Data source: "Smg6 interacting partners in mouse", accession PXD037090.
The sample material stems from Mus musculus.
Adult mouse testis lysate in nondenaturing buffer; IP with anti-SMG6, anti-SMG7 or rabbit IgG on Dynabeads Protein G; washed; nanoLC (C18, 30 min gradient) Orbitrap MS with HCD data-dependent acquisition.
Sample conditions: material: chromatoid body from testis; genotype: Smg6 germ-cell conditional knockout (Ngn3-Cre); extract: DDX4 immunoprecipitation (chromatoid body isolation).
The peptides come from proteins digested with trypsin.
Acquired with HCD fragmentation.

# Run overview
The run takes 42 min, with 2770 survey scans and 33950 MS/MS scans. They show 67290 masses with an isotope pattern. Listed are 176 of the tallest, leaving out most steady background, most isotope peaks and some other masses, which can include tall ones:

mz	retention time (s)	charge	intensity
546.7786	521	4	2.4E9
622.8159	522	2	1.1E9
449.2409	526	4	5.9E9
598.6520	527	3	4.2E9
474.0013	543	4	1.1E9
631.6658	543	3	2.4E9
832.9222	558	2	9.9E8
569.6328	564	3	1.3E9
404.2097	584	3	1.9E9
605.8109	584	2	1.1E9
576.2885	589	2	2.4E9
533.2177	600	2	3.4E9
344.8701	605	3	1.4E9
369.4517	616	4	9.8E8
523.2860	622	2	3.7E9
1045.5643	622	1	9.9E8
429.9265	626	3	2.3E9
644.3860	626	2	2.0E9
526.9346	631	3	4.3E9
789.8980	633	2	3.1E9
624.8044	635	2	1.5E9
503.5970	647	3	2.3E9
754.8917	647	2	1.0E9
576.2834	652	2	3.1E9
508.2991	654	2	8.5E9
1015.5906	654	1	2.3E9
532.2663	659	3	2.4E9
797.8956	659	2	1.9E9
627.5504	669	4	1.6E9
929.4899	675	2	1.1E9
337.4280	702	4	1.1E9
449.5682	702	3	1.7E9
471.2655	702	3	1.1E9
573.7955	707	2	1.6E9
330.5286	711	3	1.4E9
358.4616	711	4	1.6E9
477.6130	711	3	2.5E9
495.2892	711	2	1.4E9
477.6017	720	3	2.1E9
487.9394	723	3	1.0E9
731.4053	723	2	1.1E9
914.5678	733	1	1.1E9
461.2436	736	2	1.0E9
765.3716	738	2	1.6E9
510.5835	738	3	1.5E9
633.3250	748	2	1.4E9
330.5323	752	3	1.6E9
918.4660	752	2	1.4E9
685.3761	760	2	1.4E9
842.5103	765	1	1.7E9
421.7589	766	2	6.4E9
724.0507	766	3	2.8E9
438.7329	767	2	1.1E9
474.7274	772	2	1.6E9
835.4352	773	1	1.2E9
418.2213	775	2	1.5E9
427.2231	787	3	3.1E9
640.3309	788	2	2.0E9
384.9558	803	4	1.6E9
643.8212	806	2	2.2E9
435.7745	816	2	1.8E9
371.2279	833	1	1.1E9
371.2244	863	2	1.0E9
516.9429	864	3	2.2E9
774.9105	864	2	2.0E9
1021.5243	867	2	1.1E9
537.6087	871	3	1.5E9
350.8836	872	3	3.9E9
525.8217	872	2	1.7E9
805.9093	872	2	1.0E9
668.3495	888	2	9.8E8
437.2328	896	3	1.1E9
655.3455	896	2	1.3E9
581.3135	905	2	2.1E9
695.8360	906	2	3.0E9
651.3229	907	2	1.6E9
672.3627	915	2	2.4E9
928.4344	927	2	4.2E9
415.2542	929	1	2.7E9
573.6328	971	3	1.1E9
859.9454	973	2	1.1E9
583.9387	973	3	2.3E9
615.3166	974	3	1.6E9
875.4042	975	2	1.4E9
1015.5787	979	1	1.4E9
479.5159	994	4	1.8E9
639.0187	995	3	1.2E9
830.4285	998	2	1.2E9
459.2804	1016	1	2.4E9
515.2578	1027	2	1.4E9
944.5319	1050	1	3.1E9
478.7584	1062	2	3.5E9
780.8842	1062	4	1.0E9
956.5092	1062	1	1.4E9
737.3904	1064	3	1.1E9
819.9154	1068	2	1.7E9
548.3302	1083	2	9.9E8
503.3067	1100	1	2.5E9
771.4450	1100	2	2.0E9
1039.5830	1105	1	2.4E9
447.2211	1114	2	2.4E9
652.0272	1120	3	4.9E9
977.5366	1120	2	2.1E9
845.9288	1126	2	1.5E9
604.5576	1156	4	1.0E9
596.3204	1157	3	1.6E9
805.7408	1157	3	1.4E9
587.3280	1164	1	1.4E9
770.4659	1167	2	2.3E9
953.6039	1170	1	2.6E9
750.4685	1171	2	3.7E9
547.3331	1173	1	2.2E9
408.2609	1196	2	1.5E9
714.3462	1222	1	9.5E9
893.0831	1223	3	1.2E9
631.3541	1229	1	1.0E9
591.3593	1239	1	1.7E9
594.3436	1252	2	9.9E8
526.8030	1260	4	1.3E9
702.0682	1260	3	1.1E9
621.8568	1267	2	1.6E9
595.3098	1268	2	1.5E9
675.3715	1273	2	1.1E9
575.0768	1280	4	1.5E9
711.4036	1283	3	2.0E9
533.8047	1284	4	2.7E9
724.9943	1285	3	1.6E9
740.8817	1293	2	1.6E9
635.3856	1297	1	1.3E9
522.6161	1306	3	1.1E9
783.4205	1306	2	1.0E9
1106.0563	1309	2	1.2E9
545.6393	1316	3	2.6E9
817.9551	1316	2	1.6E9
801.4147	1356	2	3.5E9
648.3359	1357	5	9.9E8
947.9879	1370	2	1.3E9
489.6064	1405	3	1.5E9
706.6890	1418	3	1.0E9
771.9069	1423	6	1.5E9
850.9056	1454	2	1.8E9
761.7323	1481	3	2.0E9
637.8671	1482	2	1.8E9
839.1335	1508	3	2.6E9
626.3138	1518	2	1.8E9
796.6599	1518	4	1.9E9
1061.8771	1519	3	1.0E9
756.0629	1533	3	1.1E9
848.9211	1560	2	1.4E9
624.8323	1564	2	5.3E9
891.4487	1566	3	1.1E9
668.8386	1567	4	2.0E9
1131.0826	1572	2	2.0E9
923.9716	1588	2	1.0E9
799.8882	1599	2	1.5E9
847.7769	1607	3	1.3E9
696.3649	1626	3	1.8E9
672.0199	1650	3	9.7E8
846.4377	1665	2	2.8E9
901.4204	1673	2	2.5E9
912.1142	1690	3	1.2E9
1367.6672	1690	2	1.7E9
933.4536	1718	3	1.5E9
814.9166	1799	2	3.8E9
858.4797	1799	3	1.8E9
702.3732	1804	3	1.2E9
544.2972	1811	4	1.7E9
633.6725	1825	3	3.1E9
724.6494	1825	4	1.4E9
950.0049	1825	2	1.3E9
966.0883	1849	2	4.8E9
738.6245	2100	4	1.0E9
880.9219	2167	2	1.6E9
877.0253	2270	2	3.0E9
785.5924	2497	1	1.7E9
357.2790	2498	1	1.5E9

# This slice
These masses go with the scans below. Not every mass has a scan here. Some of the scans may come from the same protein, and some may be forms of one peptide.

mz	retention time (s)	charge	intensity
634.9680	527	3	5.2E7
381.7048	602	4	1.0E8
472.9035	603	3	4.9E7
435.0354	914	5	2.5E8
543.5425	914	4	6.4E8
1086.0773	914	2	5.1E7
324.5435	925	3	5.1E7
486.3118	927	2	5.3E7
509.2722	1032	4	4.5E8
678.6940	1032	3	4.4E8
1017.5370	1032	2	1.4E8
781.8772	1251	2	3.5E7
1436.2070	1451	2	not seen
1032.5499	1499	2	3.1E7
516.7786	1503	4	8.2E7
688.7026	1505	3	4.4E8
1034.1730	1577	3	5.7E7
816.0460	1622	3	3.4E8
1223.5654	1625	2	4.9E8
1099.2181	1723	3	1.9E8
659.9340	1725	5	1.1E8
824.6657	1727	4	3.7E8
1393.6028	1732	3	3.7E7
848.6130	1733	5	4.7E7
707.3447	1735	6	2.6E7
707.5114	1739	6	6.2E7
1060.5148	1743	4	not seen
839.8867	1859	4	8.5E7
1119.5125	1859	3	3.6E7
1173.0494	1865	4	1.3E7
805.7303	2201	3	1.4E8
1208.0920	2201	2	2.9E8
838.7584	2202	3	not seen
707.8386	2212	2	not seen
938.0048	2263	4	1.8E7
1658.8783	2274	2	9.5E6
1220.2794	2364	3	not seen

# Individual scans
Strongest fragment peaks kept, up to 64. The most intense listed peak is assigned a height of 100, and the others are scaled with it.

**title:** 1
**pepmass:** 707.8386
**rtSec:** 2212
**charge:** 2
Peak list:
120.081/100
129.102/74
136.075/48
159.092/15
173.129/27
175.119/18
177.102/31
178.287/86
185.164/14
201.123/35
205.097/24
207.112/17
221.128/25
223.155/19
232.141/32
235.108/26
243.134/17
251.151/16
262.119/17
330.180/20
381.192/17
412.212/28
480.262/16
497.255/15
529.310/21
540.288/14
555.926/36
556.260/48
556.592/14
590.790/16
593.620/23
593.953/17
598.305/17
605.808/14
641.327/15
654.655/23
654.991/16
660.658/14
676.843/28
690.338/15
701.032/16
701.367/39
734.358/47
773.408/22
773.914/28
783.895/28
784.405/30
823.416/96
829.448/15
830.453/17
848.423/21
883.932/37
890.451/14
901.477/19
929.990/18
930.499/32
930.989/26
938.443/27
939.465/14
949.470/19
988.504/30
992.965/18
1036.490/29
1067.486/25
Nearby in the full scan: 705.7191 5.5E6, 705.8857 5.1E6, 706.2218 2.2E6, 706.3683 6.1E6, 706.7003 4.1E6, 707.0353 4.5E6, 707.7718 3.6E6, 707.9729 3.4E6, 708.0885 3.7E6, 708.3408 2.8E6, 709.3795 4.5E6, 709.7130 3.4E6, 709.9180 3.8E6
Leading candidate: FSLEDPQTHANR
Posterior probability: 99%
Alternative assignments: none
Source protein: Heat shock protein HSP 90-alpha (Hsp90aa1, P07901)
Assigned peaks: 120.081 [immonium F] | 175.119 [y1] | 207.112 [a2] | 235.108 [b2] | 330.180 [b3-H2O] | 412.212 [y7++] | 497.255 [y4] | 590.790 [y10++] | 598.305 [y5] | 823.416 [y7] | 938.443 [y8] | 1067.486 [y9]

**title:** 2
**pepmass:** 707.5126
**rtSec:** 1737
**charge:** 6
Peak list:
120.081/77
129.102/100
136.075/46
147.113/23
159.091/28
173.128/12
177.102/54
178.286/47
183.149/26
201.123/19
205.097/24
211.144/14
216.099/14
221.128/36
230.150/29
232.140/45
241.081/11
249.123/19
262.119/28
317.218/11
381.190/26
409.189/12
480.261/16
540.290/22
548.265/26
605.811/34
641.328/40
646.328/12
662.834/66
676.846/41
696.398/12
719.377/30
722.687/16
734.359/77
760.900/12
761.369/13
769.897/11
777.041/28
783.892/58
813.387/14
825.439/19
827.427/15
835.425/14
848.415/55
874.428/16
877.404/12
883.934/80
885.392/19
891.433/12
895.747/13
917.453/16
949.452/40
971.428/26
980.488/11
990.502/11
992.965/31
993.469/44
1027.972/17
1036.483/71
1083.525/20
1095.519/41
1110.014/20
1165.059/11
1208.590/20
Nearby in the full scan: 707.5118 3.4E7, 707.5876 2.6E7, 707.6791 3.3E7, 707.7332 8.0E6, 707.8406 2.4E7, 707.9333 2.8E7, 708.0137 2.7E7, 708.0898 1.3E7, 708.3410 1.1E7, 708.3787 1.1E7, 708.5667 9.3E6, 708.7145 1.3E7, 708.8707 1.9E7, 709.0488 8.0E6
Leading candidate: TKPIWTRNPDDITNEEYGEFYKSLTNDWEEHLAVK with an M+1 precursor
Posterior probability: 90%
Alternative assignments: none
Source protein: Heat shock protein HSP 90-alpha (Hsp90aa1, P07901)
Assigned peaks: 120.081 [immonium F] | 129.102 [y1-H2O] | 136.075 [immonium Y] | 147.113 [y1] | 159.091 [immonium W] | 230.150 [b2] | 317.218 [y3] | 662.834 [b11++] | 696.398 [y6] | 719.377 [b12++] | 722.687 [y18+++] | 760.900 [b13-H2O++] | 769.897 [b13++] | 777.041 [y19+++] | 825.439 [y7] | 835.425 [y14++] | 891.433 [b15++] | 990.502 [y16++] | 1083.525 [y18++] | 1165.059 [y19++]

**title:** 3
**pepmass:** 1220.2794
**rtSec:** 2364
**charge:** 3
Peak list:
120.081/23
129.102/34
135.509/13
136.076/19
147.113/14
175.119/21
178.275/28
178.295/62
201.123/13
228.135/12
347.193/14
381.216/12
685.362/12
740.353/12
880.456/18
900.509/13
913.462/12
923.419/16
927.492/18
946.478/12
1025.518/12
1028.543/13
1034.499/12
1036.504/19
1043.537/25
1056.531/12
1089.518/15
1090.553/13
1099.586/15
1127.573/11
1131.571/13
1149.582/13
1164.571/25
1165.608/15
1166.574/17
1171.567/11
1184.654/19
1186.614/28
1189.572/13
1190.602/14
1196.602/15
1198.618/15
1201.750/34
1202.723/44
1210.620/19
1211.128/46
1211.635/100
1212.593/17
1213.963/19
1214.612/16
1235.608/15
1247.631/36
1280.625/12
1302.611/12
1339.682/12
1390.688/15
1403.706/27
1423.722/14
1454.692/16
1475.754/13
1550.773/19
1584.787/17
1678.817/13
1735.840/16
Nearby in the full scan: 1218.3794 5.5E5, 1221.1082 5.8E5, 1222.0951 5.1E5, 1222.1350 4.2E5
Leading candidate: SGTKAFMEALQAGADISMIGQFGVGFYSAYLVAEK with an M+1 precursor
Posterior probability: 90%
Alternative assignments: none
Source protein: Heat shock protein HSP 90-alpha (Hsp90aa1, P07901) (or a close relative)
Assigned peaks: 120.081 [immonium F] | 129.102 [y1-H2O] | 136.076 [immonium Y] | 147.113 [y1] | 347.193 [y3] | 923.419 [b9] | 1025.518 [y9-H2O] | 1036.504 [b10] | 1043.537 [y9] | 1090.553 [y20++] | 1164.571 [b11] | 1190.602 [y10] | 1235.608 [b12] | 1247.631 [y11] | 1403.706 [y13] | 1550.773 [y14] | 1678.817 [b17] | 1735.840 [y16]

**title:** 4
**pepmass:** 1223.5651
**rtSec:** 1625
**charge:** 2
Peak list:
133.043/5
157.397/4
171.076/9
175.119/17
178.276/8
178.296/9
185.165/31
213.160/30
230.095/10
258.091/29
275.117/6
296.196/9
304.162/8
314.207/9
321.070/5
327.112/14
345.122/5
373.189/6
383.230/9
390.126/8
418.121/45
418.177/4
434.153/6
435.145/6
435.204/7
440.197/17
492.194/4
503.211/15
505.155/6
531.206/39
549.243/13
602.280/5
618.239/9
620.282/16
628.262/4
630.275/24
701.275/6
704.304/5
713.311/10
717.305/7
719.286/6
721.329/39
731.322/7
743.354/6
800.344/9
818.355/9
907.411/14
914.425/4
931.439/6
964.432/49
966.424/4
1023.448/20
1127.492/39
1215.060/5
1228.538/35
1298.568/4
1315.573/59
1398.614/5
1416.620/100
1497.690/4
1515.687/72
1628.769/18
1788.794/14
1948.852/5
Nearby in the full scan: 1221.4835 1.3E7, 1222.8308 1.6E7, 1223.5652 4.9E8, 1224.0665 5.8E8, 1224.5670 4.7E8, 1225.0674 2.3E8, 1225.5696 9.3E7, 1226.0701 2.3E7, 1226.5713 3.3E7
Leading candidate: LVTSPC[Carbamidomethyl]C[Carbamidomethyl]IVTSTYGWTANMER
Posterior probability: 99%
Alternative assignments: none
Source protein: Heat shock protein HSP 90-alpha (Hsp90aa1, P07901)
Assigned peaks: 133.043 [immonium C(cam)] | 175.119 [y1] | 185.165 [a2] | 213.160 [b2] | 230.095 [PC[Carbamidomethyl]-CO internal] | 258.091 [PC[Carbamidomethyl] internal] | 296.196 [b3-H2O] | 304.162 [y2] | 314.207 [b3] | 321.070 [C[Carbamidomethyl]C[Carbamidomethyl] internal] | 327.112 [SPC[Carbamidomethyl]-H2O internal] | 345.122 [SPC[Carbamidomethyl] internal] | 373.189 [C[Carbamidomethyl]IV internal] | 383.230 [b4-H2O] | 418.121 [PC[Carbamidomethyl]C[Carbamidomethyl] internal] | 418.177 [y3-NH3] | 434.153 [C[Carbamidomethyl]C[Carbamidomethyl]I internal] | 435.204 [y3] | 505.155 [SPC[Carbamidomethyl]C[Carbamidomethyl] internal] | 531.206 [PC[Carbamidomethyl]C[Carbamidomethyl]I internal] | 549.243 [y4] | 620.282 [y5] | 630.275 [PC[Carbamidomethyl]C[Carbamidomethyl]IV internal] | 704.304 [y6-NH3] | 721.329 [y6] | 731.322 [PC[Carbamidomethyl]C[Carbamidomethyl]IVT internal] | 800.344 [b7-H2O] | 818.355 [b7] | 907.411 [y7] | 931.439 [b8] | 964.432 [y8] | 1023.448 [y17++] | 1127.492 [y9] | 1215.060 [prec-NH3++] | 1228.538 [y10] | 1315.573 [y11] | 1398.614 [y12-H2O] | 1416.620 [y12] | 1497.690 [y13-H2O] | 1515.687 [y13] | 1628.769 [y14] | 1788.794 [y15] | 1948.852 [y16]

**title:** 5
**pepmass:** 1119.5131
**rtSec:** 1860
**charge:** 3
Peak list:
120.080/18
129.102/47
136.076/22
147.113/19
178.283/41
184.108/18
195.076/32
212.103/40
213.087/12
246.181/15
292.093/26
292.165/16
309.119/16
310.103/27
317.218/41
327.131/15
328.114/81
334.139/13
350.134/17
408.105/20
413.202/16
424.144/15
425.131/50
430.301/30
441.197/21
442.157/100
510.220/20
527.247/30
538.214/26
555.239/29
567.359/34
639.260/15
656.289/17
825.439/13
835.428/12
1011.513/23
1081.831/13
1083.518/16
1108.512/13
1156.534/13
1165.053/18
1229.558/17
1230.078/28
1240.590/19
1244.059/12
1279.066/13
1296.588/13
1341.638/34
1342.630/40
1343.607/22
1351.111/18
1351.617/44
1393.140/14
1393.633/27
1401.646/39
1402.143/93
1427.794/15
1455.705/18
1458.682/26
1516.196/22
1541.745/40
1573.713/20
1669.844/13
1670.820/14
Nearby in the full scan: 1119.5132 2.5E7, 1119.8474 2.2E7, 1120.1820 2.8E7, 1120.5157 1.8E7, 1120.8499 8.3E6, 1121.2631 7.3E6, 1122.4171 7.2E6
Leading candidate: NPDDITNEEYGEFYKSLTNDWEEHLAVK
Posterior probability: 99%
Alternative assignments: none
Source protein: Heat shock protein HSP 90-alpha (Hsp90aa1, P07901)
Assigned peaks: 120.080 [immonium F] | 129.102 [y1-H2O] | 136.076 [immonium Y] | 147.113 [y1] | 184.108 [a2] | 195.076 [b2-NH3] | 212.103 [b2] | 213.087 [PD internal] | 246.181 [y2] | 292.165 [YK internal] | 309.119 [b3-H2O] | 310.103 [b3-NH3] | 317.218 [y3] | 327.131 [b3] | 328.114 [PDD internal] | 334.139 [GEF internal] | 350.134 [EYG internal] | 424.144 [b4-H2O] | 425.131 [b4-NH3] | 430.301 [y4] | 441.197 [PDDI internal] | 442.157 [b4] | 527.247 [a5] | 538.214 [b5-NH3] | 555.239 [b5] | 567.359 [y5] | 639.260 [b6-NH3] | 656.289 [b6] | 825.439 [y7] | 835.428 [y14++] | 1011.513 [y8] | 1083.518 [y18++] | 1156.534 [y19-NH3++] | 1165.053 [y19++] | 1229.558 [y20++] | 1240.590 [y10] | 1341.638 [y11] | 1342.630 [y22-NH3++] | 1351.111 [y22++] | 1351.617 [y22++ isotope] | 1393.140 [y23-NH3++] | 1393.633 [y23-NH3++ isotope] | 1401.646 [y23++] | 1402.143 [y23++ isotope] | 1541.745 [y13] | 1669.844 [y14]

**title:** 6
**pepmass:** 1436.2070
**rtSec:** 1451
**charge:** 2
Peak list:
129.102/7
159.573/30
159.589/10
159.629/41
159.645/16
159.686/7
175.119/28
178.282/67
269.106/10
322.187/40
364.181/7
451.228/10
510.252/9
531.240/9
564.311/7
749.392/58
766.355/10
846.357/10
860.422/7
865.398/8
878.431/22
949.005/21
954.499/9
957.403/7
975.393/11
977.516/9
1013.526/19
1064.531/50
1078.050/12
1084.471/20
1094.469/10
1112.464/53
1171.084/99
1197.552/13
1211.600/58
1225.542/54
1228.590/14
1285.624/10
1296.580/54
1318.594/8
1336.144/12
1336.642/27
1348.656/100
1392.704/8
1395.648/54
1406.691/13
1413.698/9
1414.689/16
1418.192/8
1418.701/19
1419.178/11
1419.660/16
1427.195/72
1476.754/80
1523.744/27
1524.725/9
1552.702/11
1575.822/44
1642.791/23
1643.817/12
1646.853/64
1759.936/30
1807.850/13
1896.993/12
Leading candidate: SLTNDWEEHLAVKHFSVEGQLEFR
Posterior probability: 99%
Alternative assignments: none
Source protein: Heat shock protein HSP 90-alpha (Hsp90aa1, P07901)
Assigned peaks: 175.119 [y1] | 322.187 [y2] | 451.228 [y3] | 531.240 [b5] | 564.311 [y4] | 749.392 [y6] | 846.357 [b7] | 860.422 [y7-H2O] | 878.431 [y7] | 949.005 [y16++] | 957.403 [b8-H2O] | 975.393 [b8] | 1013.526 [y17++] | 1064.531 [y9] | 1078.050 [y18++] | 1084.471 [a9] | 1112.464 [b9] | 1171.084 [y19++] | 1197.552 [a10] | 1211.600 [y10] | 1225.542 [b10] | 1228.590 [y20++] | 1285.624 [y21++] | 1296.580 [b11] | 1336.144 [y22++] | 1336.642 [y22++ isotope] | 1348.656 [y11] | 1395.648 [b12] | 1427.195 [prec-H2O++] | 1476.754 [y12] | 1523.744 [b13] | 1575.822 [y13] | 1642.791 [b14-H2O] | 1646.853 [y14] | 1759.936 [y15] | 1807.850 [b15] | 1896.993 [y16]

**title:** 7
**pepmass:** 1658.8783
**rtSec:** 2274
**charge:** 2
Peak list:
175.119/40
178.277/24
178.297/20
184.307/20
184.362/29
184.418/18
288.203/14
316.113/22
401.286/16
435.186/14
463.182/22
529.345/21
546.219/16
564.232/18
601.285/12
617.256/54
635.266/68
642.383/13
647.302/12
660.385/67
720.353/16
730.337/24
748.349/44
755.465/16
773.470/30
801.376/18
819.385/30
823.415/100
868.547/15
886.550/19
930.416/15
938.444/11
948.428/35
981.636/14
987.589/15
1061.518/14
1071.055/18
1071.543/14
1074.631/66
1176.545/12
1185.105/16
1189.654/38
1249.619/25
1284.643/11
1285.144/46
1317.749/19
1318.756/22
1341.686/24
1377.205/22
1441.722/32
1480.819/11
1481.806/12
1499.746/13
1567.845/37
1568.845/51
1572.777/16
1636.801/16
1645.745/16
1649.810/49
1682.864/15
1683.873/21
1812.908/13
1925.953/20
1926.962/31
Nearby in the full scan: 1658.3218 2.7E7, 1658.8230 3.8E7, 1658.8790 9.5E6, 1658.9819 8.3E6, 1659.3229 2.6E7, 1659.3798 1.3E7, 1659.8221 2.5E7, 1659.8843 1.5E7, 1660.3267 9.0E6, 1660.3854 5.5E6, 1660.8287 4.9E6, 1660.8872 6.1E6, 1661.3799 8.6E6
Compared with scan 1, the neutral mass is about 1902.08 Da heavier. Recurring here: scan 1's y1, y7 and y8.
Leading candidate: SVKDLVILLYETALLSSGFSLEDPQTHANR
Posterior probability: 90%
Alternative assignments: none
Source protein: Heat shock protein HSP 90-alpha (Hsp90aa1, P07901)
Assigned peaks: 175.119 [y1] | 642.383 [b6] | 755.465 [b7] | 823.415 [y7] | 868.547 [b8] | 938.444 [y8] | 981.636 [b9] | 1645.745 [y15]

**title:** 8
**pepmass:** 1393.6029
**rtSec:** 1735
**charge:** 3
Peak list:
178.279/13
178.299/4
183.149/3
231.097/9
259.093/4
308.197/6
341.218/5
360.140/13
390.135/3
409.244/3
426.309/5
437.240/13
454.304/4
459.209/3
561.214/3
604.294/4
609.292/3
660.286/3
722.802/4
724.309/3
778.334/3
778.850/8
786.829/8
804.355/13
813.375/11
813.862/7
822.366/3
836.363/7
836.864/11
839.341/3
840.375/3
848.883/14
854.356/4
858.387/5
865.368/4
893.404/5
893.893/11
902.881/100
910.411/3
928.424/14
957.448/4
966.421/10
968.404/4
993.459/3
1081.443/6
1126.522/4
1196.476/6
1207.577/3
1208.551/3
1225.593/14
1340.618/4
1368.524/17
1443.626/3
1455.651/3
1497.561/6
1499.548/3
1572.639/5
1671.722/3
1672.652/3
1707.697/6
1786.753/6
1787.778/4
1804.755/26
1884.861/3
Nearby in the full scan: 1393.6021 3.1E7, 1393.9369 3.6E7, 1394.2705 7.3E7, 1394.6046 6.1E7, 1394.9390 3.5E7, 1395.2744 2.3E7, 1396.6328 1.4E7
Leading candidate: LGLGIDEDDPTVDDTSAAVTEEMPPLEGDDDTSRMEEVD
Posterior probability: 90%
Alternative assignments: none
Source protein: Heat shock protein HSP 90-alpha (Hsp90aa1, P07901)
Assigned peaks: 231.097 [TE internal] | 259.093 [EE internal] | 308.197 [PPL internal] | 341.218 [b4] | 360.140 [TEE internal] | 390.135 [EEM internal] | 426.309 [a5] | 437.240 [PPLE internal] | 454.304 [b5] | 459.209 [VTEE internal] | 778.334 [y6] | 854.356 [y15++] | 865.368 [y7] | 902.881 [y16++] | 910.411 [b9-H2O] | 928.424 [b9] | 966.421 [y8] | 968.404 [y17++] | 1081.443 [y9] | 1126.522 [b11] | 1196.476 [y10] | 1207.577 [b12-H2O] | 1225.593 [b12] | 1340.618 [b13] | 1368.524 [y12] | 1455.651 [b14] | 1497.561 [y13] | 1707.697 [y15] | 1786.753 [y16-H2O] | 1804.755 [y16] | 1884.861 [b19]

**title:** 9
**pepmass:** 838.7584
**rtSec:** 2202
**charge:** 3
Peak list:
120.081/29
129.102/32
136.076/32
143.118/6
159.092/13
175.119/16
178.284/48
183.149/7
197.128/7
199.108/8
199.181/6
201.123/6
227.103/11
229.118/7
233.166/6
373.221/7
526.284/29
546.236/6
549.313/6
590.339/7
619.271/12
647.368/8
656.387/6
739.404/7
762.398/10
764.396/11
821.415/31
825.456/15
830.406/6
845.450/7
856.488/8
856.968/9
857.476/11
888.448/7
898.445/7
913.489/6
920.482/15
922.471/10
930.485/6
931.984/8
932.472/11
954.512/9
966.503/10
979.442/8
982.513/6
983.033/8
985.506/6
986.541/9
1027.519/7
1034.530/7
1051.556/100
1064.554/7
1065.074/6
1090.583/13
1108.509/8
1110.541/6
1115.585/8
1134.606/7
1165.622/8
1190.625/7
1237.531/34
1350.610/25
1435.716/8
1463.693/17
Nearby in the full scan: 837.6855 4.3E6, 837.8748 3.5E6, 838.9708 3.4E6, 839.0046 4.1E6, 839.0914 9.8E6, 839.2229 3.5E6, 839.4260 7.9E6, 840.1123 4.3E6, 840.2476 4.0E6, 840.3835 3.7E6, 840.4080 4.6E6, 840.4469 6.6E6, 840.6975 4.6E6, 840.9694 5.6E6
Leading candidate: RVFIMDNCEELIPEYLNFIR
Posterior probability: 99%
Alternative assignments: none
Source protein: Heat shock protein HSP 90-alpha (Hsp90aa1, P07901)
Assigned peaks: 120.081 [b2-NH3++] | 136.076 [immonium Y] | 175.119 [y1] | 199.108 [PE-CO internal] | 227.103 [PE internal] | 526.284 [y8++] | 546.236 [b9-NH3++] | 549.313 [y4] | 619.271 [b10++] | 647.368 [b5] | 762.398 [b6] | 825.456 [y6] | 954.512 [y7] | 979.442 [b8] | 1034.530 [y8-NH3] | 1051.556 [y8] | 1108.509 [b9] | 1237.531 [b10] | 1350.610 [b11] | 1463.693 [b12]

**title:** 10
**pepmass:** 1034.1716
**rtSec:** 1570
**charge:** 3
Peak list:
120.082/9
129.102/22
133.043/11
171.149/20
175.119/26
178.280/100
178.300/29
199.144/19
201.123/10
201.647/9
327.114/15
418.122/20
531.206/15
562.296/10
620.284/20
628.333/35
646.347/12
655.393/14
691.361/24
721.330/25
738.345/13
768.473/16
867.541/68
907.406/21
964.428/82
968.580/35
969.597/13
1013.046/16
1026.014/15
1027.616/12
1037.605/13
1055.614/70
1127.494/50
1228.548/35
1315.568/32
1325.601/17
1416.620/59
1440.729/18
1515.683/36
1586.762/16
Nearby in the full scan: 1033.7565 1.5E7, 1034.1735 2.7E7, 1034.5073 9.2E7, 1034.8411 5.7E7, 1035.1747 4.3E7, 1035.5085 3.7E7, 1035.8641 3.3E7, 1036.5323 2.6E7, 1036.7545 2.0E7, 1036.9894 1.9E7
Compared with scan 4, the neutral mass is about 654.38 Da heavier. The peaks in common include that scan's y6, y7, y8, y9, y10, y11, y12 and y13. Moved by the same mass: that scan's b2 to 867.541 (b8 here), b3 to 968.580 (b9 here).
Leading candidate: VVVSNRLVTSPC[Carbamidomethyl]C[Carbamidomethyl]IVTSTYGWTANMER
Posterior probability: 99%
Alternative assignments: none
Source protein: Heat shock protein HSP 90-alpha (Hsp90aa1, P07901)
Assigned peaks: 133.043 [immonium C(cam)] | 171.149 [a2] | 175.119 [y1] | 199.144 [b2] | 201.123 [VT internal] | 418.122 [PC[Carbamidomethyl]C[Carbamidomethyl] internal] | 531.206 [PC[Carbamidomethyl]C[Carbamidomethyl]I internal] | 620.284 [y5] | 655.393 [b6] | 721.330 [y6] | 768.473 [b7] | 867.541 [b8] | 907.406 [y7] | 964.428 [y8] | 968.580 [b9] | 1037.605 [b10-H2O] | 1055.614 [b10] | 1127.494 [y9] | 1228.548 [y10] | 1315.568 [y11] | 1416.620 [y12] | 1515.683 [y13]

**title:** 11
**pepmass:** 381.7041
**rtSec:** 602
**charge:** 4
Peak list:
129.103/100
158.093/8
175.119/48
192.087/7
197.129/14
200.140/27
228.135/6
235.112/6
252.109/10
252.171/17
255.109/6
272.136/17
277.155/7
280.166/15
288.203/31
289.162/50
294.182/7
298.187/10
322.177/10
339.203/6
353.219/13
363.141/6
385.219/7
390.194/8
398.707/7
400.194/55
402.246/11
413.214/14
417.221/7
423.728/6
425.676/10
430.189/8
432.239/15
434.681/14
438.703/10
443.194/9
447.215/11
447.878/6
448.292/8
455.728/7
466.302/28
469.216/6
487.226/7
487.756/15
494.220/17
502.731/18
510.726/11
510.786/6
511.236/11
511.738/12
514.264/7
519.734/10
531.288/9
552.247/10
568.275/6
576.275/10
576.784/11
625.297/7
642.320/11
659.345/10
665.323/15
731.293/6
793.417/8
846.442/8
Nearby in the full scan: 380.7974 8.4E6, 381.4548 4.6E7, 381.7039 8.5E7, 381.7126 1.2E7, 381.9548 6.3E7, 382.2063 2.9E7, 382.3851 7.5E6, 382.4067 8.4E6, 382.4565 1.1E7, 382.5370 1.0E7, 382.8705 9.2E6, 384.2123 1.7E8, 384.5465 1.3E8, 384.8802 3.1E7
Leading candidate: NIKLGIHEDSQNR
Posterior probability: 98%
Alternative assignments: none
Source protein: Heat shock protein HSP 90-alpha (Hsp90aa1, P07901)
Assigned peaks: 158.093 [y1-NH3] | 175.119 [y1] | 200.140 [a2] | 228.135 [b2] | 272.136 [y2-NH3] | 289.162 [y2] | 339.203 [b3-NH3] | 390.194 [y10+++] | 400.194 [y3-NH3] | 417.221 [y3] | 434.681 [y7-NH3++] | 443.194 [y7++] | 487.226 [y4-NH3] | 519.734 [y9-NH3++] | 576.275 [y10-NH3++] | 731.293 [y6-NH3]

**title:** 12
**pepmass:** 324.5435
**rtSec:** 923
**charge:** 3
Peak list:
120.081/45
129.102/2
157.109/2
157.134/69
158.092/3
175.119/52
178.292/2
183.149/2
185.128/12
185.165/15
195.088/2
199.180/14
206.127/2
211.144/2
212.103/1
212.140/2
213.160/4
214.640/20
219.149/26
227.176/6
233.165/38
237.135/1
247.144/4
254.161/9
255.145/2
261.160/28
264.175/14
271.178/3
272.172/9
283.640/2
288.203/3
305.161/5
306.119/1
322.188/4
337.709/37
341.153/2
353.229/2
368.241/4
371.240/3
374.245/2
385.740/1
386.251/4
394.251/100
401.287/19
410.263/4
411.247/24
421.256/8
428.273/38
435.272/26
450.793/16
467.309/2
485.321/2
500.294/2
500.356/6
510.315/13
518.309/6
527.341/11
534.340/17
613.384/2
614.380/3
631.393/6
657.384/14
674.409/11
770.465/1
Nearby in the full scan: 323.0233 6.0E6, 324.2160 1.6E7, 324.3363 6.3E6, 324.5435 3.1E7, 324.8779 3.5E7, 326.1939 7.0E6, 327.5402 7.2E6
Leading candidate: ALLFVPRR
Posterior probability: 98%
Alternative assignments: none
Source protein: Heat shock protein HSP 90-alpha (Hsp90aa1, P07901)
Assigned peaks: 120.081 [immonium F] | 157.109 [y1-H2O] | 157.134 [a2] | 158.092 [y1-NH3] | 175.119 [y1] | 185.128 [b2] | 199.180 [LL-CO internal] | 206.127 [y3-NH3++] | 214.640 [y3++] | 219.149 [FV-CO internal] | 227.176 [LL internal] | 233.165 [LF-CO internal] | 247.144 [FV internal] | 254.161 [PR internal] | 261.160 [LF internal] | 264.175 [y4++] | 337.709 [y5++] | 353.229 [VPR internal] | 374.245 [LLF internal] | 385.740 [y6-NH3++] | 394.251 [y6++] | 410.263 [y3-H2O] | 411.247 [y3-NH3] | 428.273 [y3] | 450.793 [y7++] | 500.294 [FVPR internal] | 510.315 [y4-NH3] | 527.341 [y4] | 657.384 [y5-NH3] | 674.409 [y5] | 770.465 [y6-NH3]

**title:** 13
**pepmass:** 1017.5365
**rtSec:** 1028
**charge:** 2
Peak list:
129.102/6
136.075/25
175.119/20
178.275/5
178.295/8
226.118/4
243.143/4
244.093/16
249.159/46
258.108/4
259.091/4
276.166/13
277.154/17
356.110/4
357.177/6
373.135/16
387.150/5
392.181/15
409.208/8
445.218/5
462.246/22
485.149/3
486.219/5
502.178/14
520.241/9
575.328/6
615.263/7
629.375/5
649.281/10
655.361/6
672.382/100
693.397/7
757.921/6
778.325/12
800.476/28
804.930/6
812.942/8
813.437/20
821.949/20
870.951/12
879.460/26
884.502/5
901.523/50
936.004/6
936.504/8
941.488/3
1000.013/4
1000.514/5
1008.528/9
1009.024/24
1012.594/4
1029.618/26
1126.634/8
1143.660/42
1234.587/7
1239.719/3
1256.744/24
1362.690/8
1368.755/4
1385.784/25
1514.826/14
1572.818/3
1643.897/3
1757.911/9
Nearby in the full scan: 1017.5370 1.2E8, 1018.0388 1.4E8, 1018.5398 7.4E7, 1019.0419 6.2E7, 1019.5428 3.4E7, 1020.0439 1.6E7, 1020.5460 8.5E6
Leading candidate: YIDQEELNKTKPIWTR
Posterior probability: 99%
Alternative assignments: none
Source protein: Heat shock protein HSP 90-alpha (Hsp90aa1, P07901) (or a close relative)
Assigned peaks: 136.075 [immonium Y] | 175.119 [y1] | 243.143 [NK internal] | 244.093 [DQ internal] | 249.159 [a2] | 258.108 [QE internal] | 259.091 [EE internal] | 276.166 [y2] | 277.154 [b2] | 357.177 [IDQ internal] | 373.135 [DQE internal] | 387.150 [QEE internal] | 392.181 [b3] | 445.218 [y3-NH3] | 462.246 [y3] | 486.219 [IDQE internal] | 502.178 [DQEE internal] | 520.241 [b4] | 575.328 [y4] | 649.281 [b5] | 655.361 [y5-NH3] | 672.382 [y5] | 693.397 [y11++] | 757.921 [y12++] | 778.325 [b6] | 800.476 [y6] | 812.942 [y13-H2O++] | 813.437 [y13-NH3++] | 821.949 [y13++] | 870.951 [b14-H2O++] | 879.460 [y14++] | 884.502 [y7-NH3] | 901.523 [y7] | 936.004 [y15++] | 936.504 [y15++ isotope] | 1008.528 [prec-H2O++] | 1009.024 [prec-NH3++] | 1012.594 [y8-NH3] | 1029.618 [y8] | 1126.634 [y9-NH3] | 1143.660 [y9] | 1234.587 [b10] | 1239.719 [y10-NH3] | 1256.744 [y10] | 1362.690 [b11] | 1368.755 [y11-NH3] | 1385.784 [y11] | 1514.826 [y12] | 1572.818 [b13] | 1757.911 [y14]

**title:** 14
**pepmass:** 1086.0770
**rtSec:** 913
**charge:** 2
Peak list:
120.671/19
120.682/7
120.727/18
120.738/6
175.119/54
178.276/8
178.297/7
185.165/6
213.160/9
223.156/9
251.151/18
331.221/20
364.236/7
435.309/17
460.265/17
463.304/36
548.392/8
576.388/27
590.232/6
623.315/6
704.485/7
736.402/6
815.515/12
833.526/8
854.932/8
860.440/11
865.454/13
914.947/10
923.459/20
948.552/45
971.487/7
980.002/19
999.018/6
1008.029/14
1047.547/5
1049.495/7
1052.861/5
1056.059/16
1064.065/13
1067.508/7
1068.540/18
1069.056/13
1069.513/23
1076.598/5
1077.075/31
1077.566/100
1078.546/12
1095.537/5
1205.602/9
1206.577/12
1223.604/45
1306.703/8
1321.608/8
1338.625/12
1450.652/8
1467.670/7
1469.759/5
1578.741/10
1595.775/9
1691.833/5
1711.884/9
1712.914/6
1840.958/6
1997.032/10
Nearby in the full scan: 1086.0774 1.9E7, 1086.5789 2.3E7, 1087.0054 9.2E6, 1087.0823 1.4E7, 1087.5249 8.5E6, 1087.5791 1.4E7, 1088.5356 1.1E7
Leading candidate: VILHLKEDQTEYLEERR
Posterior probability: 99%
Alternative assignments: none
Source protein: Heat shock protein HSP 90-alpha (Hsp90aa1, P07901) (or a close relative)
Assigned peaks: 175.119 [y1] | 185.165 [a2] | 213.160 [b2] | 223.156 [LH-CO internal] | 251.151 [LH internal] | 331.221 [y2] | 364.236 [ILH internal] | 435.309 [a4] | 460.265 [y3] | 463.304 [b4] | 548.392 [a5] | 576.388 [b5] | 704.485 [b6] | 815.515 [b7-H2O] | 833.526 [b7] | 854.932 [y13++] | 865.454 [y6] | 914.947 [y14-NH3++] | 923.459 [y14++] | 948.552 [b8] | 971.487 [y15-NH3++] | 980.002 [y15++] | 999.018 [b16++] | 1076.598 [b9] | 1077.075 [prec-H2O++] | 1077.566 [prec-NH3++] | 1095.537 [y8] | 1205.602 [y9-H2O] | 1206.577 [y9-NH3] | 1223.604 [y9] | 1306.703 [b11] | 1321.608 [y10-NH3] | 1338.625 [y10] | 1450.652 [y11-NH3] | 1467.670 [y11] | 1469.759 [b12] | 1578.741 [y12-NH3] | 1595.775 [y12] | 1691.833 [y13-NH3] | 1711.884 [b14] | 1840.958 [b15] | 1997.032 [b16]

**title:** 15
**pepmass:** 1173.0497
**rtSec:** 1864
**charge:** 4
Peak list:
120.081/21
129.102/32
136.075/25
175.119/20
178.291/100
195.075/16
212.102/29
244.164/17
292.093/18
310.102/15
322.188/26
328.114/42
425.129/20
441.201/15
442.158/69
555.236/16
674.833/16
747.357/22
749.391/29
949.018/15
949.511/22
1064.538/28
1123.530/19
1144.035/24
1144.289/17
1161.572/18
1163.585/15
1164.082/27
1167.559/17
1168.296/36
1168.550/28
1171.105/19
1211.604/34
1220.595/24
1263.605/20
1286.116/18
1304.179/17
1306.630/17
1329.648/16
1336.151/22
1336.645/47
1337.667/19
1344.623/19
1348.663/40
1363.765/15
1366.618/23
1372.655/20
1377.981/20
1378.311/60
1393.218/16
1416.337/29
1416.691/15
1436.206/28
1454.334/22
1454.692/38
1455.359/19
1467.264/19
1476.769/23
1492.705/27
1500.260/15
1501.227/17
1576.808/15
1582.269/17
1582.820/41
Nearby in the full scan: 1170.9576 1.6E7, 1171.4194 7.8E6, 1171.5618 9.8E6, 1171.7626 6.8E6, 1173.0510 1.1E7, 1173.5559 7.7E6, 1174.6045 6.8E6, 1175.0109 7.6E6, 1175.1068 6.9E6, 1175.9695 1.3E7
Leading candidate: NPDDITNEEYGEFYKSLTNDWEEHLAVKHFSVEGQLEFR with an M+3 precursor
Posterior probability: 70%
Alternative assignments: NPDDITN[Deamidated]EEYGEFYKSLTNDWEEHLAVKHFSVEGQLEFR with an M+2 precursor 10%; NPDDITNEEYGEFYKSLTN[Deamidated]DWEEHLAVKHFSVEGQLEFR with an M+2 precursor 5%
The extra dalton could be deamidation or an isotope peak.
Source protein: Heat shock protein HSP 90-alpha (Hsp90aa1, P07901)
Assigned peaks for the leading candidate: 120.081 [immonium F] | 136.075 [immonium Y] | 175.119 [y1] | 195.075 [b2-NH3] | 212.102 [b2] | 310.102 [b3-NH3] | 322.188 [y2] | 328.114 [PDD internal] | 425.129 [b4-NH3] | 441.201 [PDDI internal] | 442.158 [b4] | 555.236 [b5] | 674.833 [y11++] | 749.391 [y6] | 949.018 [y16++] | 1064.538 [y9] | 1171.105 [y19++] | 1211.604 [y10] | 1336.151 [y22++] | 1336.645 [y22++ isotope] | 1348.663 [y11] | 1377.981 [y34+++] | 1378.311 [y34+++ isotope] | 1436.206 [y24++] | 1476.769 [y12] | 1500.260 [y25++]

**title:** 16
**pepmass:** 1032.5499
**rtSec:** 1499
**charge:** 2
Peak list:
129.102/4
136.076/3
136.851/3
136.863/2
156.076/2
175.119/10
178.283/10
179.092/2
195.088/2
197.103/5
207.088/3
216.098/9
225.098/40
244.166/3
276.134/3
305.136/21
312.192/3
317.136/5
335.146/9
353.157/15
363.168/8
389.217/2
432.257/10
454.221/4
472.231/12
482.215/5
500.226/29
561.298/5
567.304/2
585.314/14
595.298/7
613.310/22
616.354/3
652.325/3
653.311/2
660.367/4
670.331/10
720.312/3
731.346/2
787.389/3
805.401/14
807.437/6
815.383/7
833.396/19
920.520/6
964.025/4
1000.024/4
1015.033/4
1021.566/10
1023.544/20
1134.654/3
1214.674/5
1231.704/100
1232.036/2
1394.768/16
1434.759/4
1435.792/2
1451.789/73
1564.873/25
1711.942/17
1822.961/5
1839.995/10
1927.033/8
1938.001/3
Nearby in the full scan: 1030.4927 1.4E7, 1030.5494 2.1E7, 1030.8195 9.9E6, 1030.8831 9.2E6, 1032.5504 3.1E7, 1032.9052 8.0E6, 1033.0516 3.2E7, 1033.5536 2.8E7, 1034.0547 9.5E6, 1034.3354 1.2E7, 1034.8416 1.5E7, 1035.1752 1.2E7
Leading candidate: HSQFIGYPITLFVEKER
Posterior probability: 99%
Alternative assignments: none
Source protein: Heat shock protein HSP 90-alpha (Hsp90aa1, P07901)
Assigned peaks: 136.076 [immonium Y] | 175.119 [y1] | 197.103 [a2] | 207.088 [b2-H2O] | 216.098 [SQ internal] | 225.098 [b2] | 276.134 [QF internal] | 312.192 [PIT internal] | 335.146 [b3-H2O] | 353.157 [b3] | 363.168 [SQF internal] | 389.217 [QFI internal] | 432.257 [y3] | 472.231 [a4] | 482.215 [b4-H2O] | 500.226 [b4] | 561.298 [y4] | 585.314 [a5] | 595.298 [b5-H2O] | 613.310 [b5] | 616.354 [y10++] | 652.325 [b6-H2O] | 660.367 [y5] | 670.331 [b6] | 805.401 [a7] | 807.437 [y6] | 815.383 [b7-H2O] | 833.396 [b7] | 920.520 [y7] | 964.025 [y16++] | 1021.566 [y8] | 1023.544 [prec-H2O++] | 1134.654 [y9] | 1214.674 [y10-NH3] | 1231.704 [y10] | 1394.768 [y11] | 1434.759 [y12-NH3] | 1451.789 [y12] | 1564.873 [y13] | 1711.942 [y14] | 1822.961 [y15-NH3] | 1839.995 [y15] | 1927.033 [y16]

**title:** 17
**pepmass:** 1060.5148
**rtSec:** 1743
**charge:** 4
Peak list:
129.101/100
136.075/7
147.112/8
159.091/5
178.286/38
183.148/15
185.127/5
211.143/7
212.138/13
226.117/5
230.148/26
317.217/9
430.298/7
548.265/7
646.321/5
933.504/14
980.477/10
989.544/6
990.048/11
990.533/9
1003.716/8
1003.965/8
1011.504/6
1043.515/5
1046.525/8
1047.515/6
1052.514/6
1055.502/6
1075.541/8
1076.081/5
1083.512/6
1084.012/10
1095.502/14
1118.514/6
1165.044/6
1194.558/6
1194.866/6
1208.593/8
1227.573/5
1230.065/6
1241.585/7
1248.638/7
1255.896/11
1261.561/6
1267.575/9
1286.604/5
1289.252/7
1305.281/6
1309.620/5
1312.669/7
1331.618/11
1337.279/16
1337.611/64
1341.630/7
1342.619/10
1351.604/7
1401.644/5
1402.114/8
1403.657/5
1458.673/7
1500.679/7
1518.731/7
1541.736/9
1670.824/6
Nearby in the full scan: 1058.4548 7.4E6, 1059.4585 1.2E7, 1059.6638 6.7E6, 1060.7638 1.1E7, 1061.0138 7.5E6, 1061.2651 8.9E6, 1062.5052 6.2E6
Relative to scan 5, the neutral mass is about 882.51 Da heavier. The peaks in common include that scan's y3, y4, y8, y11, y13, y18++, y19++ and y23++.
Leading candidate: TKPIWTRNPDDITNEEYGEFYKSLTNDWEEHLAVK
Posterior probability: 90%
Alternative assignments: none
Source protein: Heat shock protein HSP 90-alpha (Hsp90aa1, P07901)
Assigned peaks: 129.101 [y1-H2O] | 136.075 [immonium Y] | 147.112 [y1] | 159.091 [immonium W] | 212.138 [b2-H2O] | 230.148 [b2] | 317.217 [y3] | 430.298 [y4] | 1011.504 [y8] | 1046.525 [y17-NH3++] | 1083.512 [y18++] | 1084.012 [y18++ isotope] | 1165.044 [y19++] | 1337.279 [y33+++] | 1337.611 [y33+++ isotope] | 1341.630 [y11] | 1342.619 [y22-NH3++] | 1401.644 [y23++] | 1541.736 [y13]

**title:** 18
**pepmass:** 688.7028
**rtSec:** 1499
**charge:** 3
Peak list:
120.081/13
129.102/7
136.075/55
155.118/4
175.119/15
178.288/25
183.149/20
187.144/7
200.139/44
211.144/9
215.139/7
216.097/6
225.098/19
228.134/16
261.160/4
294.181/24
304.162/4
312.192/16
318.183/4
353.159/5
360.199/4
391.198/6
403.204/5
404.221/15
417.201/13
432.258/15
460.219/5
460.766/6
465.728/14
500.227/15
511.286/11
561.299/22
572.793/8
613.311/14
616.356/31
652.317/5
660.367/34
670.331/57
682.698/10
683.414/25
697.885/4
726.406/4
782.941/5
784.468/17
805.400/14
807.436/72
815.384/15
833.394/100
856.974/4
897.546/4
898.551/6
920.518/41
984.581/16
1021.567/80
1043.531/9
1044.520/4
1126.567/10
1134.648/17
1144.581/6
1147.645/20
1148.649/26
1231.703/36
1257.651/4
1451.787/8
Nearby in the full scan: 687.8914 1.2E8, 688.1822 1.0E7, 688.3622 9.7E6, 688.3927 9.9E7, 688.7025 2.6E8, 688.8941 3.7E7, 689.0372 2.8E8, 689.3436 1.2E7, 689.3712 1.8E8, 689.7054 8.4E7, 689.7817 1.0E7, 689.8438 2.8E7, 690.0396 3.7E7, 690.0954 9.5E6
Same neutral mass as scan 16, at another charge and at about the same time. Recurring here: that scan's y5, y6, y7, y8, y9, y10, y10++ and y12.
Leading candidate: HSQFIGYPITLFVEKER
Posterior probability: 99%
Alternative assignments: none
Source protein: Heat shock protein HSP 90-alpha (Hsp90aa1, P07901)
Assigned peaks: 120.081 [immonium F] | 136.075 [immonium Y] | 175.119 [y1] | 183.149 [PI-CO internal] | 187.144 [IT-CO internal] | 211.144 [PI internal] | 215.139 [IT internal] | 216.097 [SQ internal] | 225.098 [b2] | 261.160 [FI internal] | 294.181 [PIT-H2O internal] | 304.162 [y2] | 312.192 [PIT internal] | 318.183 [FIG internal] | 353.159 [b3] | 404.221 [y6++] | 417.201 [b7++] | 432.258 [y3] | 460.766 [y7++] | 465.728 [b8++] | 500.227 [b4] | 511.286 [y8++] | 561.299 [y4] | 572.793 [b10++] | 613.311 [b5] | 616.356 [y10++] | 652.317 [b6-H2O] | 660.367 [y5] | 670.331 [b6] | 682.698 [prec-H2O+++] | 697.885 [y11++] | 782.941 [y13++] | 805.400 [a7] | 807.436 [y6] | 815.384 [b7-H2O] | 833.394 [b7] | 920.518 [y7] | 1021.567 [y8] | 1043.531 [b9] | 1126.567 [b10-H2O] | 1134.648 [y9] | 1144.581 [b10] | 1231.703 [y10] | 1451.787 [y12]
Probably co-isolated: NIYSLTPLLGQR/2 at m/z 687.89, with 228.134 [b2] | 360.199 [y3] | 391.198 [b3] | 784.468 [y7] | 897.546 [y8] | 984.581 [y9] | 1147.645 [y10]

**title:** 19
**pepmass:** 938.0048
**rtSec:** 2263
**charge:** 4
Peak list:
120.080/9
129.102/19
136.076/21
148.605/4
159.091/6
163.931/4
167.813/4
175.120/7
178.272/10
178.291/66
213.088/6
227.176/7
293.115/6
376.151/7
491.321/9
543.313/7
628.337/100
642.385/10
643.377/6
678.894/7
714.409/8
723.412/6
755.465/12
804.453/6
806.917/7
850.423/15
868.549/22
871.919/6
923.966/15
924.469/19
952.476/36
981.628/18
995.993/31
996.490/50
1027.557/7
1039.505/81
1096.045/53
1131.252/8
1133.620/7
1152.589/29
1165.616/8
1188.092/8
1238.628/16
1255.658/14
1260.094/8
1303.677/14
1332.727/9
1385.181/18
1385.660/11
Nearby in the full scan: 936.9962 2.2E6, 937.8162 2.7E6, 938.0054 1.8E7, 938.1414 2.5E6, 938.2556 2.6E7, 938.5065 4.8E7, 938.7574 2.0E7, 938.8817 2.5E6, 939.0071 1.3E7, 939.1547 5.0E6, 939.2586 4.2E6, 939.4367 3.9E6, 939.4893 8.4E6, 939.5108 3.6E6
Compared with scan 7, the neutral mass is about 432.25 Da heavier. Recurring here: that scan's b6, b7, b8, b9 and y1. Moved by the same mass: that scan's y7 to 1255.658 (y10 here).
Leading candidate: SVKDLVILLYETALLSSGFSLEDPQTHANRIYR
Posterior probability: 99%
Alternative assignments: none
Source protein: Heat shock protein HSP 90-alpha (Hsp90aa1, P07901)
Assigned peaks: 120.080 [immonium F] | 136.076 [immonium Y] | 175.120 [y1] | 213.088 [DP internal] | 227.176 [IL internal] | 293.115 [YE internal] | 491.321 [b9++] | 543.313 [b5] | 628.337 [y10++] | 642.385 [b6] | 678.894 [b12-H2O++] | 714.409 [b13-H2O++] | 723.412 [b13++] | 755.465 [b7] | 806.917 [y13++] | 850.423 [y14++] | 868.549 [b8] | 923.966 [y15++] | 924.469 [y15++ isotope] | 952.476 [y16++] | 981.628 [b9] | 995.993 [y17++] | 996.490 [y17++ isotope] | 1039.505 [y18++] | 1096.045 [y19++] | 1152.589 [y20++] | 1188.092 [y21++] | 1238.628 [y22++] | 1255.658 [y10]

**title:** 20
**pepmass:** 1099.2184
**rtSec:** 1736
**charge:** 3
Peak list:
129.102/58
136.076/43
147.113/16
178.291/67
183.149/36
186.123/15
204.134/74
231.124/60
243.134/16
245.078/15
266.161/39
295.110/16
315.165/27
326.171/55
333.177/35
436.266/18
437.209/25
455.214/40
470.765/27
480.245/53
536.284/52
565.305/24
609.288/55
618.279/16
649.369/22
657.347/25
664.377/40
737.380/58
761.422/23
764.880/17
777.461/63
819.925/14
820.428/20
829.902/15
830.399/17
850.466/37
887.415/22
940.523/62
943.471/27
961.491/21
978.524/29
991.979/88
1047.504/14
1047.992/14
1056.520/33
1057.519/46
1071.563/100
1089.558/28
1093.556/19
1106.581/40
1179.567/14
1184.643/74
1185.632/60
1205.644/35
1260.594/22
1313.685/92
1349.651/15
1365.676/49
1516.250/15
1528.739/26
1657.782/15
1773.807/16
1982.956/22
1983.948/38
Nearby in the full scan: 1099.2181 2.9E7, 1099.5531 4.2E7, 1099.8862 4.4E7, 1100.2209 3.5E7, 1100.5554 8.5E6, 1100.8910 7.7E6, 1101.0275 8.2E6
Leading candidate: KHGLEVIYMIEPIDEYC[Carbamidomethyl]VQQLKEFEGK
Posterior probability: 99%
Alternative assignments: none
Source protein: Heat shock protein HSP 90-alpha (Hsp90aa1, P07901)
Assigned peaks: 129.102 [y1-H2O] | 136.076 [immonium Y] | 147.113 [y1] | 186.123 [y2-H2O] | 204.134 [y2] | 243.134 [LE internal] | 245.078 [DE internal] | 266.161 [b2] | 295.110 [YM internal] | 315.165 [y3-H2O] | 326.171 [PID internal] | 333.177 [y3] | 436.266 [b4] | 455.214 [EPID internal] | 470.765 [b8++] | 480.245 [y4] | 536.284 [b9++] | 565.305 [b5] | 609.288 [y5] | 618.279 [PIDEY internal] | 657.347 [b11++] | 664.377 [b6] | 737.380 [y6] | 764.880 [y12++] | 777.461 [b7] | 819.925 [b14++] | 820.428 [b14++ isotope] | 850.466 [y7] | 940.523 [b8] | 961.491 [y8-NH3] | 978.524 [y8] | 991.979 [y16++] | 1047.504 [y17-H2O++] | 1047.992 [y17-NH3++] | 1056.520 [y26+++] | 1071.563 [b9] | 1089.558 [y9-NH3] | 1106.581 [y9] | 1184.643 [b10] | 1205.644 [y10] | 1313.685 [b11] | 1365.676 [y11] | 1528.739 [y12] | 1657.782 [y13] | 1982.956 [y16] | 1983.948 [y16 isotope]

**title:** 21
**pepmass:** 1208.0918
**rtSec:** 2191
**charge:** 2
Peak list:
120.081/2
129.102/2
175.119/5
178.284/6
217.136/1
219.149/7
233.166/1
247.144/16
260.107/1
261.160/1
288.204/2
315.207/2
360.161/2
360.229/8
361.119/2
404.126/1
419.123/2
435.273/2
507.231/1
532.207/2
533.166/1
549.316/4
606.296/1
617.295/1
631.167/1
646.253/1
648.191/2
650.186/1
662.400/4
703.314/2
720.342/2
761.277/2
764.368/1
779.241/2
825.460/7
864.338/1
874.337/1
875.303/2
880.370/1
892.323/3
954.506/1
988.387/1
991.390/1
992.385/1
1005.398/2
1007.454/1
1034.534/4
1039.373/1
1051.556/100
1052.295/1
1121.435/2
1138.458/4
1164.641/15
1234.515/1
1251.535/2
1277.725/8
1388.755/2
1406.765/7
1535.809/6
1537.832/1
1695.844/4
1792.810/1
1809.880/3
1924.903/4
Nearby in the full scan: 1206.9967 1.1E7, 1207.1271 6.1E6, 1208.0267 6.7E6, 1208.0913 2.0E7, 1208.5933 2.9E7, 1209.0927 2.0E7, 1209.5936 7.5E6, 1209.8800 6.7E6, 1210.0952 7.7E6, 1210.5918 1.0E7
Compared with scan 9, the neutral mass is about 99.08 Da lighter. The peaks in common include scan 9's y1, y4, y6, y7 and y8. Shifted by that mass: that scan's b8 to 880.370 (b7 here), b10 to 1138.458 (b9 here), b11 to 1251.535 (b10 here).
Leading candidate: VFIMDNC[Carbamidomethyl]EELIPEYLNFIR
Posterior probability: 99%
Alternative assignments: none
Source protein: Heat shock protein HSP 90-alpha (Hsp90aa1, P07901)
Assigned peaks: 120.081 [immonium F] | 175.119 [y1] | 219.149 [a2] | 233.166 [FI-CO internal] | 247.144 [b2] | 261.160 [FI internal] | 288.204 [y2] | 360.161 [IMD internal] | 360.229 [b3] | 361.119 [MDN internal] | 404.126 [NC[Carbamidomethyl]E internal] | 419.123 [C[Carbamidomethyl]EE internal] | 435.273 [y3] | 507.231 [FIMD internal] | 532.207 [C[Carbamidomethyl]EEL internal] | 533.166 [NC[Carbamidomethyl]EE internal] | 549.316 [y4] | 606.296 [b5] | 617.295 [PEYLN internal] | 662.400 [y5] | 703.314 [b6-NH3] | 720.342 [b6] | 825.460 [y6] | 880.370 [b7] | 954.506 [y7] | 992.385 [b8-NH3] | 1034.534 [y8-NH3] | 1051.556 [y8] | 1121.435 [b9-NH3] | 1138.458 [b9] | 1164.641 [y9] | 1234.515 [b10-NH3] | 1251.535 [b10] | 1277.725 [y10] | 1388.755 [y11-H2O] | 1406.765 [y11] | 1535.809 [y12] | 1695.844 [y13] | 1809.880 [y14] | 1924.903 [y15]

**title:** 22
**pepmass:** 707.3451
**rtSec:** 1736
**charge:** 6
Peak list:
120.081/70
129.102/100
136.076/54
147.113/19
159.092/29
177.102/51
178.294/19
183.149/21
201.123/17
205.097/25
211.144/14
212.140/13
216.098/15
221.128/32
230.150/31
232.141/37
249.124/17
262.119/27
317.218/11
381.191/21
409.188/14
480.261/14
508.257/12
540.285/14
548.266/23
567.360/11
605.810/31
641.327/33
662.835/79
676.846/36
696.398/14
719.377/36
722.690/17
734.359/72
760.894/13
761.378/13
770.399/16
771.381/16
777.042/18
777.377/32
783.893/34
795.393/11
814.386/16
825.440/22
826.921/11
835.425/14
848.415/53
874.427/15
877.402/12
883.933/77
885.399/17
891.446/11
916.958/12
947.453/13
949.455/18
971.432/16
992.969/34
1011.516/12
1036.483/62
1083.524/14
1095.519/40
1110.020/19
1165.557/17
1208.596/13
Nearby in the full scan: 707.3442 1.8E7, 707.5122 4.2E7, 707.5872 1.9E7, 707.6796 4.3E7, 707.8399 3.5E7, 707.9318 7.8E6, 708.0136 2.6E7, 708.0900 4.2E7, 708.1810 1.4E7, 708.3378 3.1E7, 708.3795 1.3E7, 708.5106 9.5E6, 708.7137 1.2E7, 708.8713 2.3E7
Same neutral mass as scan 17, in a different charge state and at about the same time. The peaks in common include that scan's b2, y1, y3, y8 and y18++.
Leading candidate: TKPIWTRNPDDITNEEYGEFYKSLTNDWEEHLAVK
Posterior probability: 90%
Alternative assignments: none
Source protein: Heat shock protein HSP 90-alpha (Hsp90aa1, P07901)
Assigned peaks: 120.081 [immonium F] | 129.102 [y1-H2O] | 136.076 [immonium Y] | 147.113 [y1] | 159.092 [immonium W] | 212.140 [b2-H2O] | 230.150 [b2] | 317.218 [y3] | 567.360 [y5] | 662.835 [b11++] | 696.398 [y6] | 719.377 [b12++] | 722.690 [y18+++] | 760.894 [b13-H2O++] | 771.381 [y13++] | 777.042 [y19+++] | 777.377 [y19+++ isotope] | 825.440 [y7] | 826.921 [b14++] | 835.425 [y14++] | 891.446 [b15++] | 916.958 [y15++] | 947.453 [b16-NH3++] | 1011.516 [y8] | 1083.524 [y18++]

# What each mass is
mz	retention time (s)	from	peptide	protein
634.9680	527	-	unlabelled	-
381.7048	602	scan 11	NIKLGIHEDSQNR	Hsp90aa1
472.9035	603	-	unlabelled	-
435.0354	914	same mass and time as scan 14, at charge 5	VILHLKEDQTEYLEERR	Hsp90aa1 (or a close relative)
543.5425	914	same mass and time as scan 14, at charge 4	VILHLKEDQTEYLEERR	Hsp90aa1 (or a close relative)
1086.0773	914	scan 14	VILHLKEDQTEYLEERR	Hsp90aa1 (or a close relative)
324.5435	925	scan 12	ALLFVPRR	Hsp90aa1
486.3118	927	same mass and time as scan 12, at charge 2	ALLFVPRR	Hsp90aa1
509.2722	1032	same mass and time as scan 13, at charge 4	YIDQEELNKTKPIWTR	Hsp90aa1 (or a close relative)
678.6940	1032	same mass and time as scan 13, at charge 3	YIDQEELNKTKPIWTR	Hsp90aa1 (or a close relative)
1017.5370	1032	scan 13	YIDQEELNKTKPIWTR	Hsp90aa1 (or a close relative)
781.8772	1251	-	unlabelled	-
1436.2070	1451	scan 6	SLTNDWEEHLAVKHFSVEGQLEFR	Hsp90aa1
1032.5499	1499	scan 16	HSQFIGYPITLFVEKER	Hsp90aa1
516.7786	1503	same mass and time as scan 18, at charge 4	HSQFIGYPITLFVEKER	Hsp90aa1
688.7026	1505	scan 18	HSQFIGYPITLFVEKER	Hsp90aa1
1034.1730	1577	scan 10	VVVSNRLVTSPC[Carbamidomethyl]C[Carbamidomethyl]IVTSTYGWTANMER	Hsp90aa1
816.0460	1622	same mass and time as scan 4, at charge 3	LVTSPC[Carbamidomethyl]C[Carbamidomethyl]IVTSTYGWTANMER	Hsp90aa1
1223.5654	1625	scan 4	LVTSPC[Carbamidomethyl]C[Carbamidomethyl]IVTSTYGWTANMER	Hsp90aa1
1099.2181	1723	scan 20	KHGLEVIYMIEPIDEYC[Carbamidomethyl]VQQLKEFEGK	Hsp90aa1
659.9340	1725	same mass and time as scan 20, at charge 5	KHGLEVIYMIEPIDEYC[Carbamidomethyl]VQQLKEFEGK	Hsp90aa1
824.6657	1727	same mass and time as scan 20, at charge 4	KHGLEVIYMIEPIDEYC[Carbamidomethyl]VQQLKEFEGK	Hsp90aa1
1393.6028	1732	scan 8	LGLGIDEDDPTVDDTSAAVTEEMPPLEGDDDTSRMEEVD	Hsp90aa1
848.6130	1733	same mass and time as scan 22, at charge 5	TKPIWTRNPDDITNEEYGEFYKSLTNDWEEHLAVK	Hsp90aa1
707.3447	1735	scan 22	TKPIWTRNPDDITNEEYGEFYKSLTNDWEEHLAVK	Hsp90aa1
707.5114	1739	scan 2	TKPIWTRNPDDITNEEYGEFYKSLTNDWEEHLAVK with an M+1 precursor	Hsp90aa1
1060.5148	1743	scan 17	TKPIWTRNPDDITNEEYGEFYKSLTNDWEEHLAVK	Hsp90aa1
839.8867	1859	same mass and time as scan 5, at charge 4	NPDDITNEEYGEFYKSLTNDWEEHLAVK	Hsp90aa1
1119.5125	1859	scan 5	NPDDITNEEYGEFYKSLTNDWEEHLAVK	Hsp90aa1
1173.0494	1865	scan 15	NPDDITNEEYGEFYKSLTNDWEEHLAVKHFSVEGQLEFR with an M+3 precursor (uncertain)	Hsp90aa1
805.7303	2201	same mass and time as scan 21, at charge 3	VFIMDNC[Carbamidomethyl]EELIPEYLNFIR	Hsp90aa1
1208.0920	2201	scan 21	VFIMDNC[Carbamidomethyl]EELIPEYLNFIR	Hsp90aa1
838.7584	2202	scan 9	RVFIMDNCEELIPEYLNFIR	Hsp90aa1
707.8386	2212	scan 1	FSLEDPQTHANR	Hsp90aa1
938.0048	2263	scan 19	SVKDLVILLYETALLSSGFSLEDPQTHANRIYR	Hsp90aa1
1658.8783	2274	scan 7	SVKDLVILLYETALLSSGFSLEDPQTHANR	Hsp90aa1
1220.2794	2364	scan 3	SGTKAFMEALQAGADISMIGQFGVGFYSAYLVAEK with an M+1 precursor	Hsp90aa1 (or a close relative)

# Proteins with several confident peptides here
- Scans 1, 2, 3, 4, 5, 6, 7, 8, 9, 10, 11, 12, 13, 14, 15, 16, 17, 18, 19, 20, 21 and 22: 19 peptides of Heat shock protein HSP 90-alpha (Hsp90aa1, P07901). These scans cover residues 113-147, 186-202, 210-226, 285-347, 368-387, 445-457, 514-540, 587-613, 659-691 and 695-733 of its 733 residues. 3 of the peptides could also come from a close relative.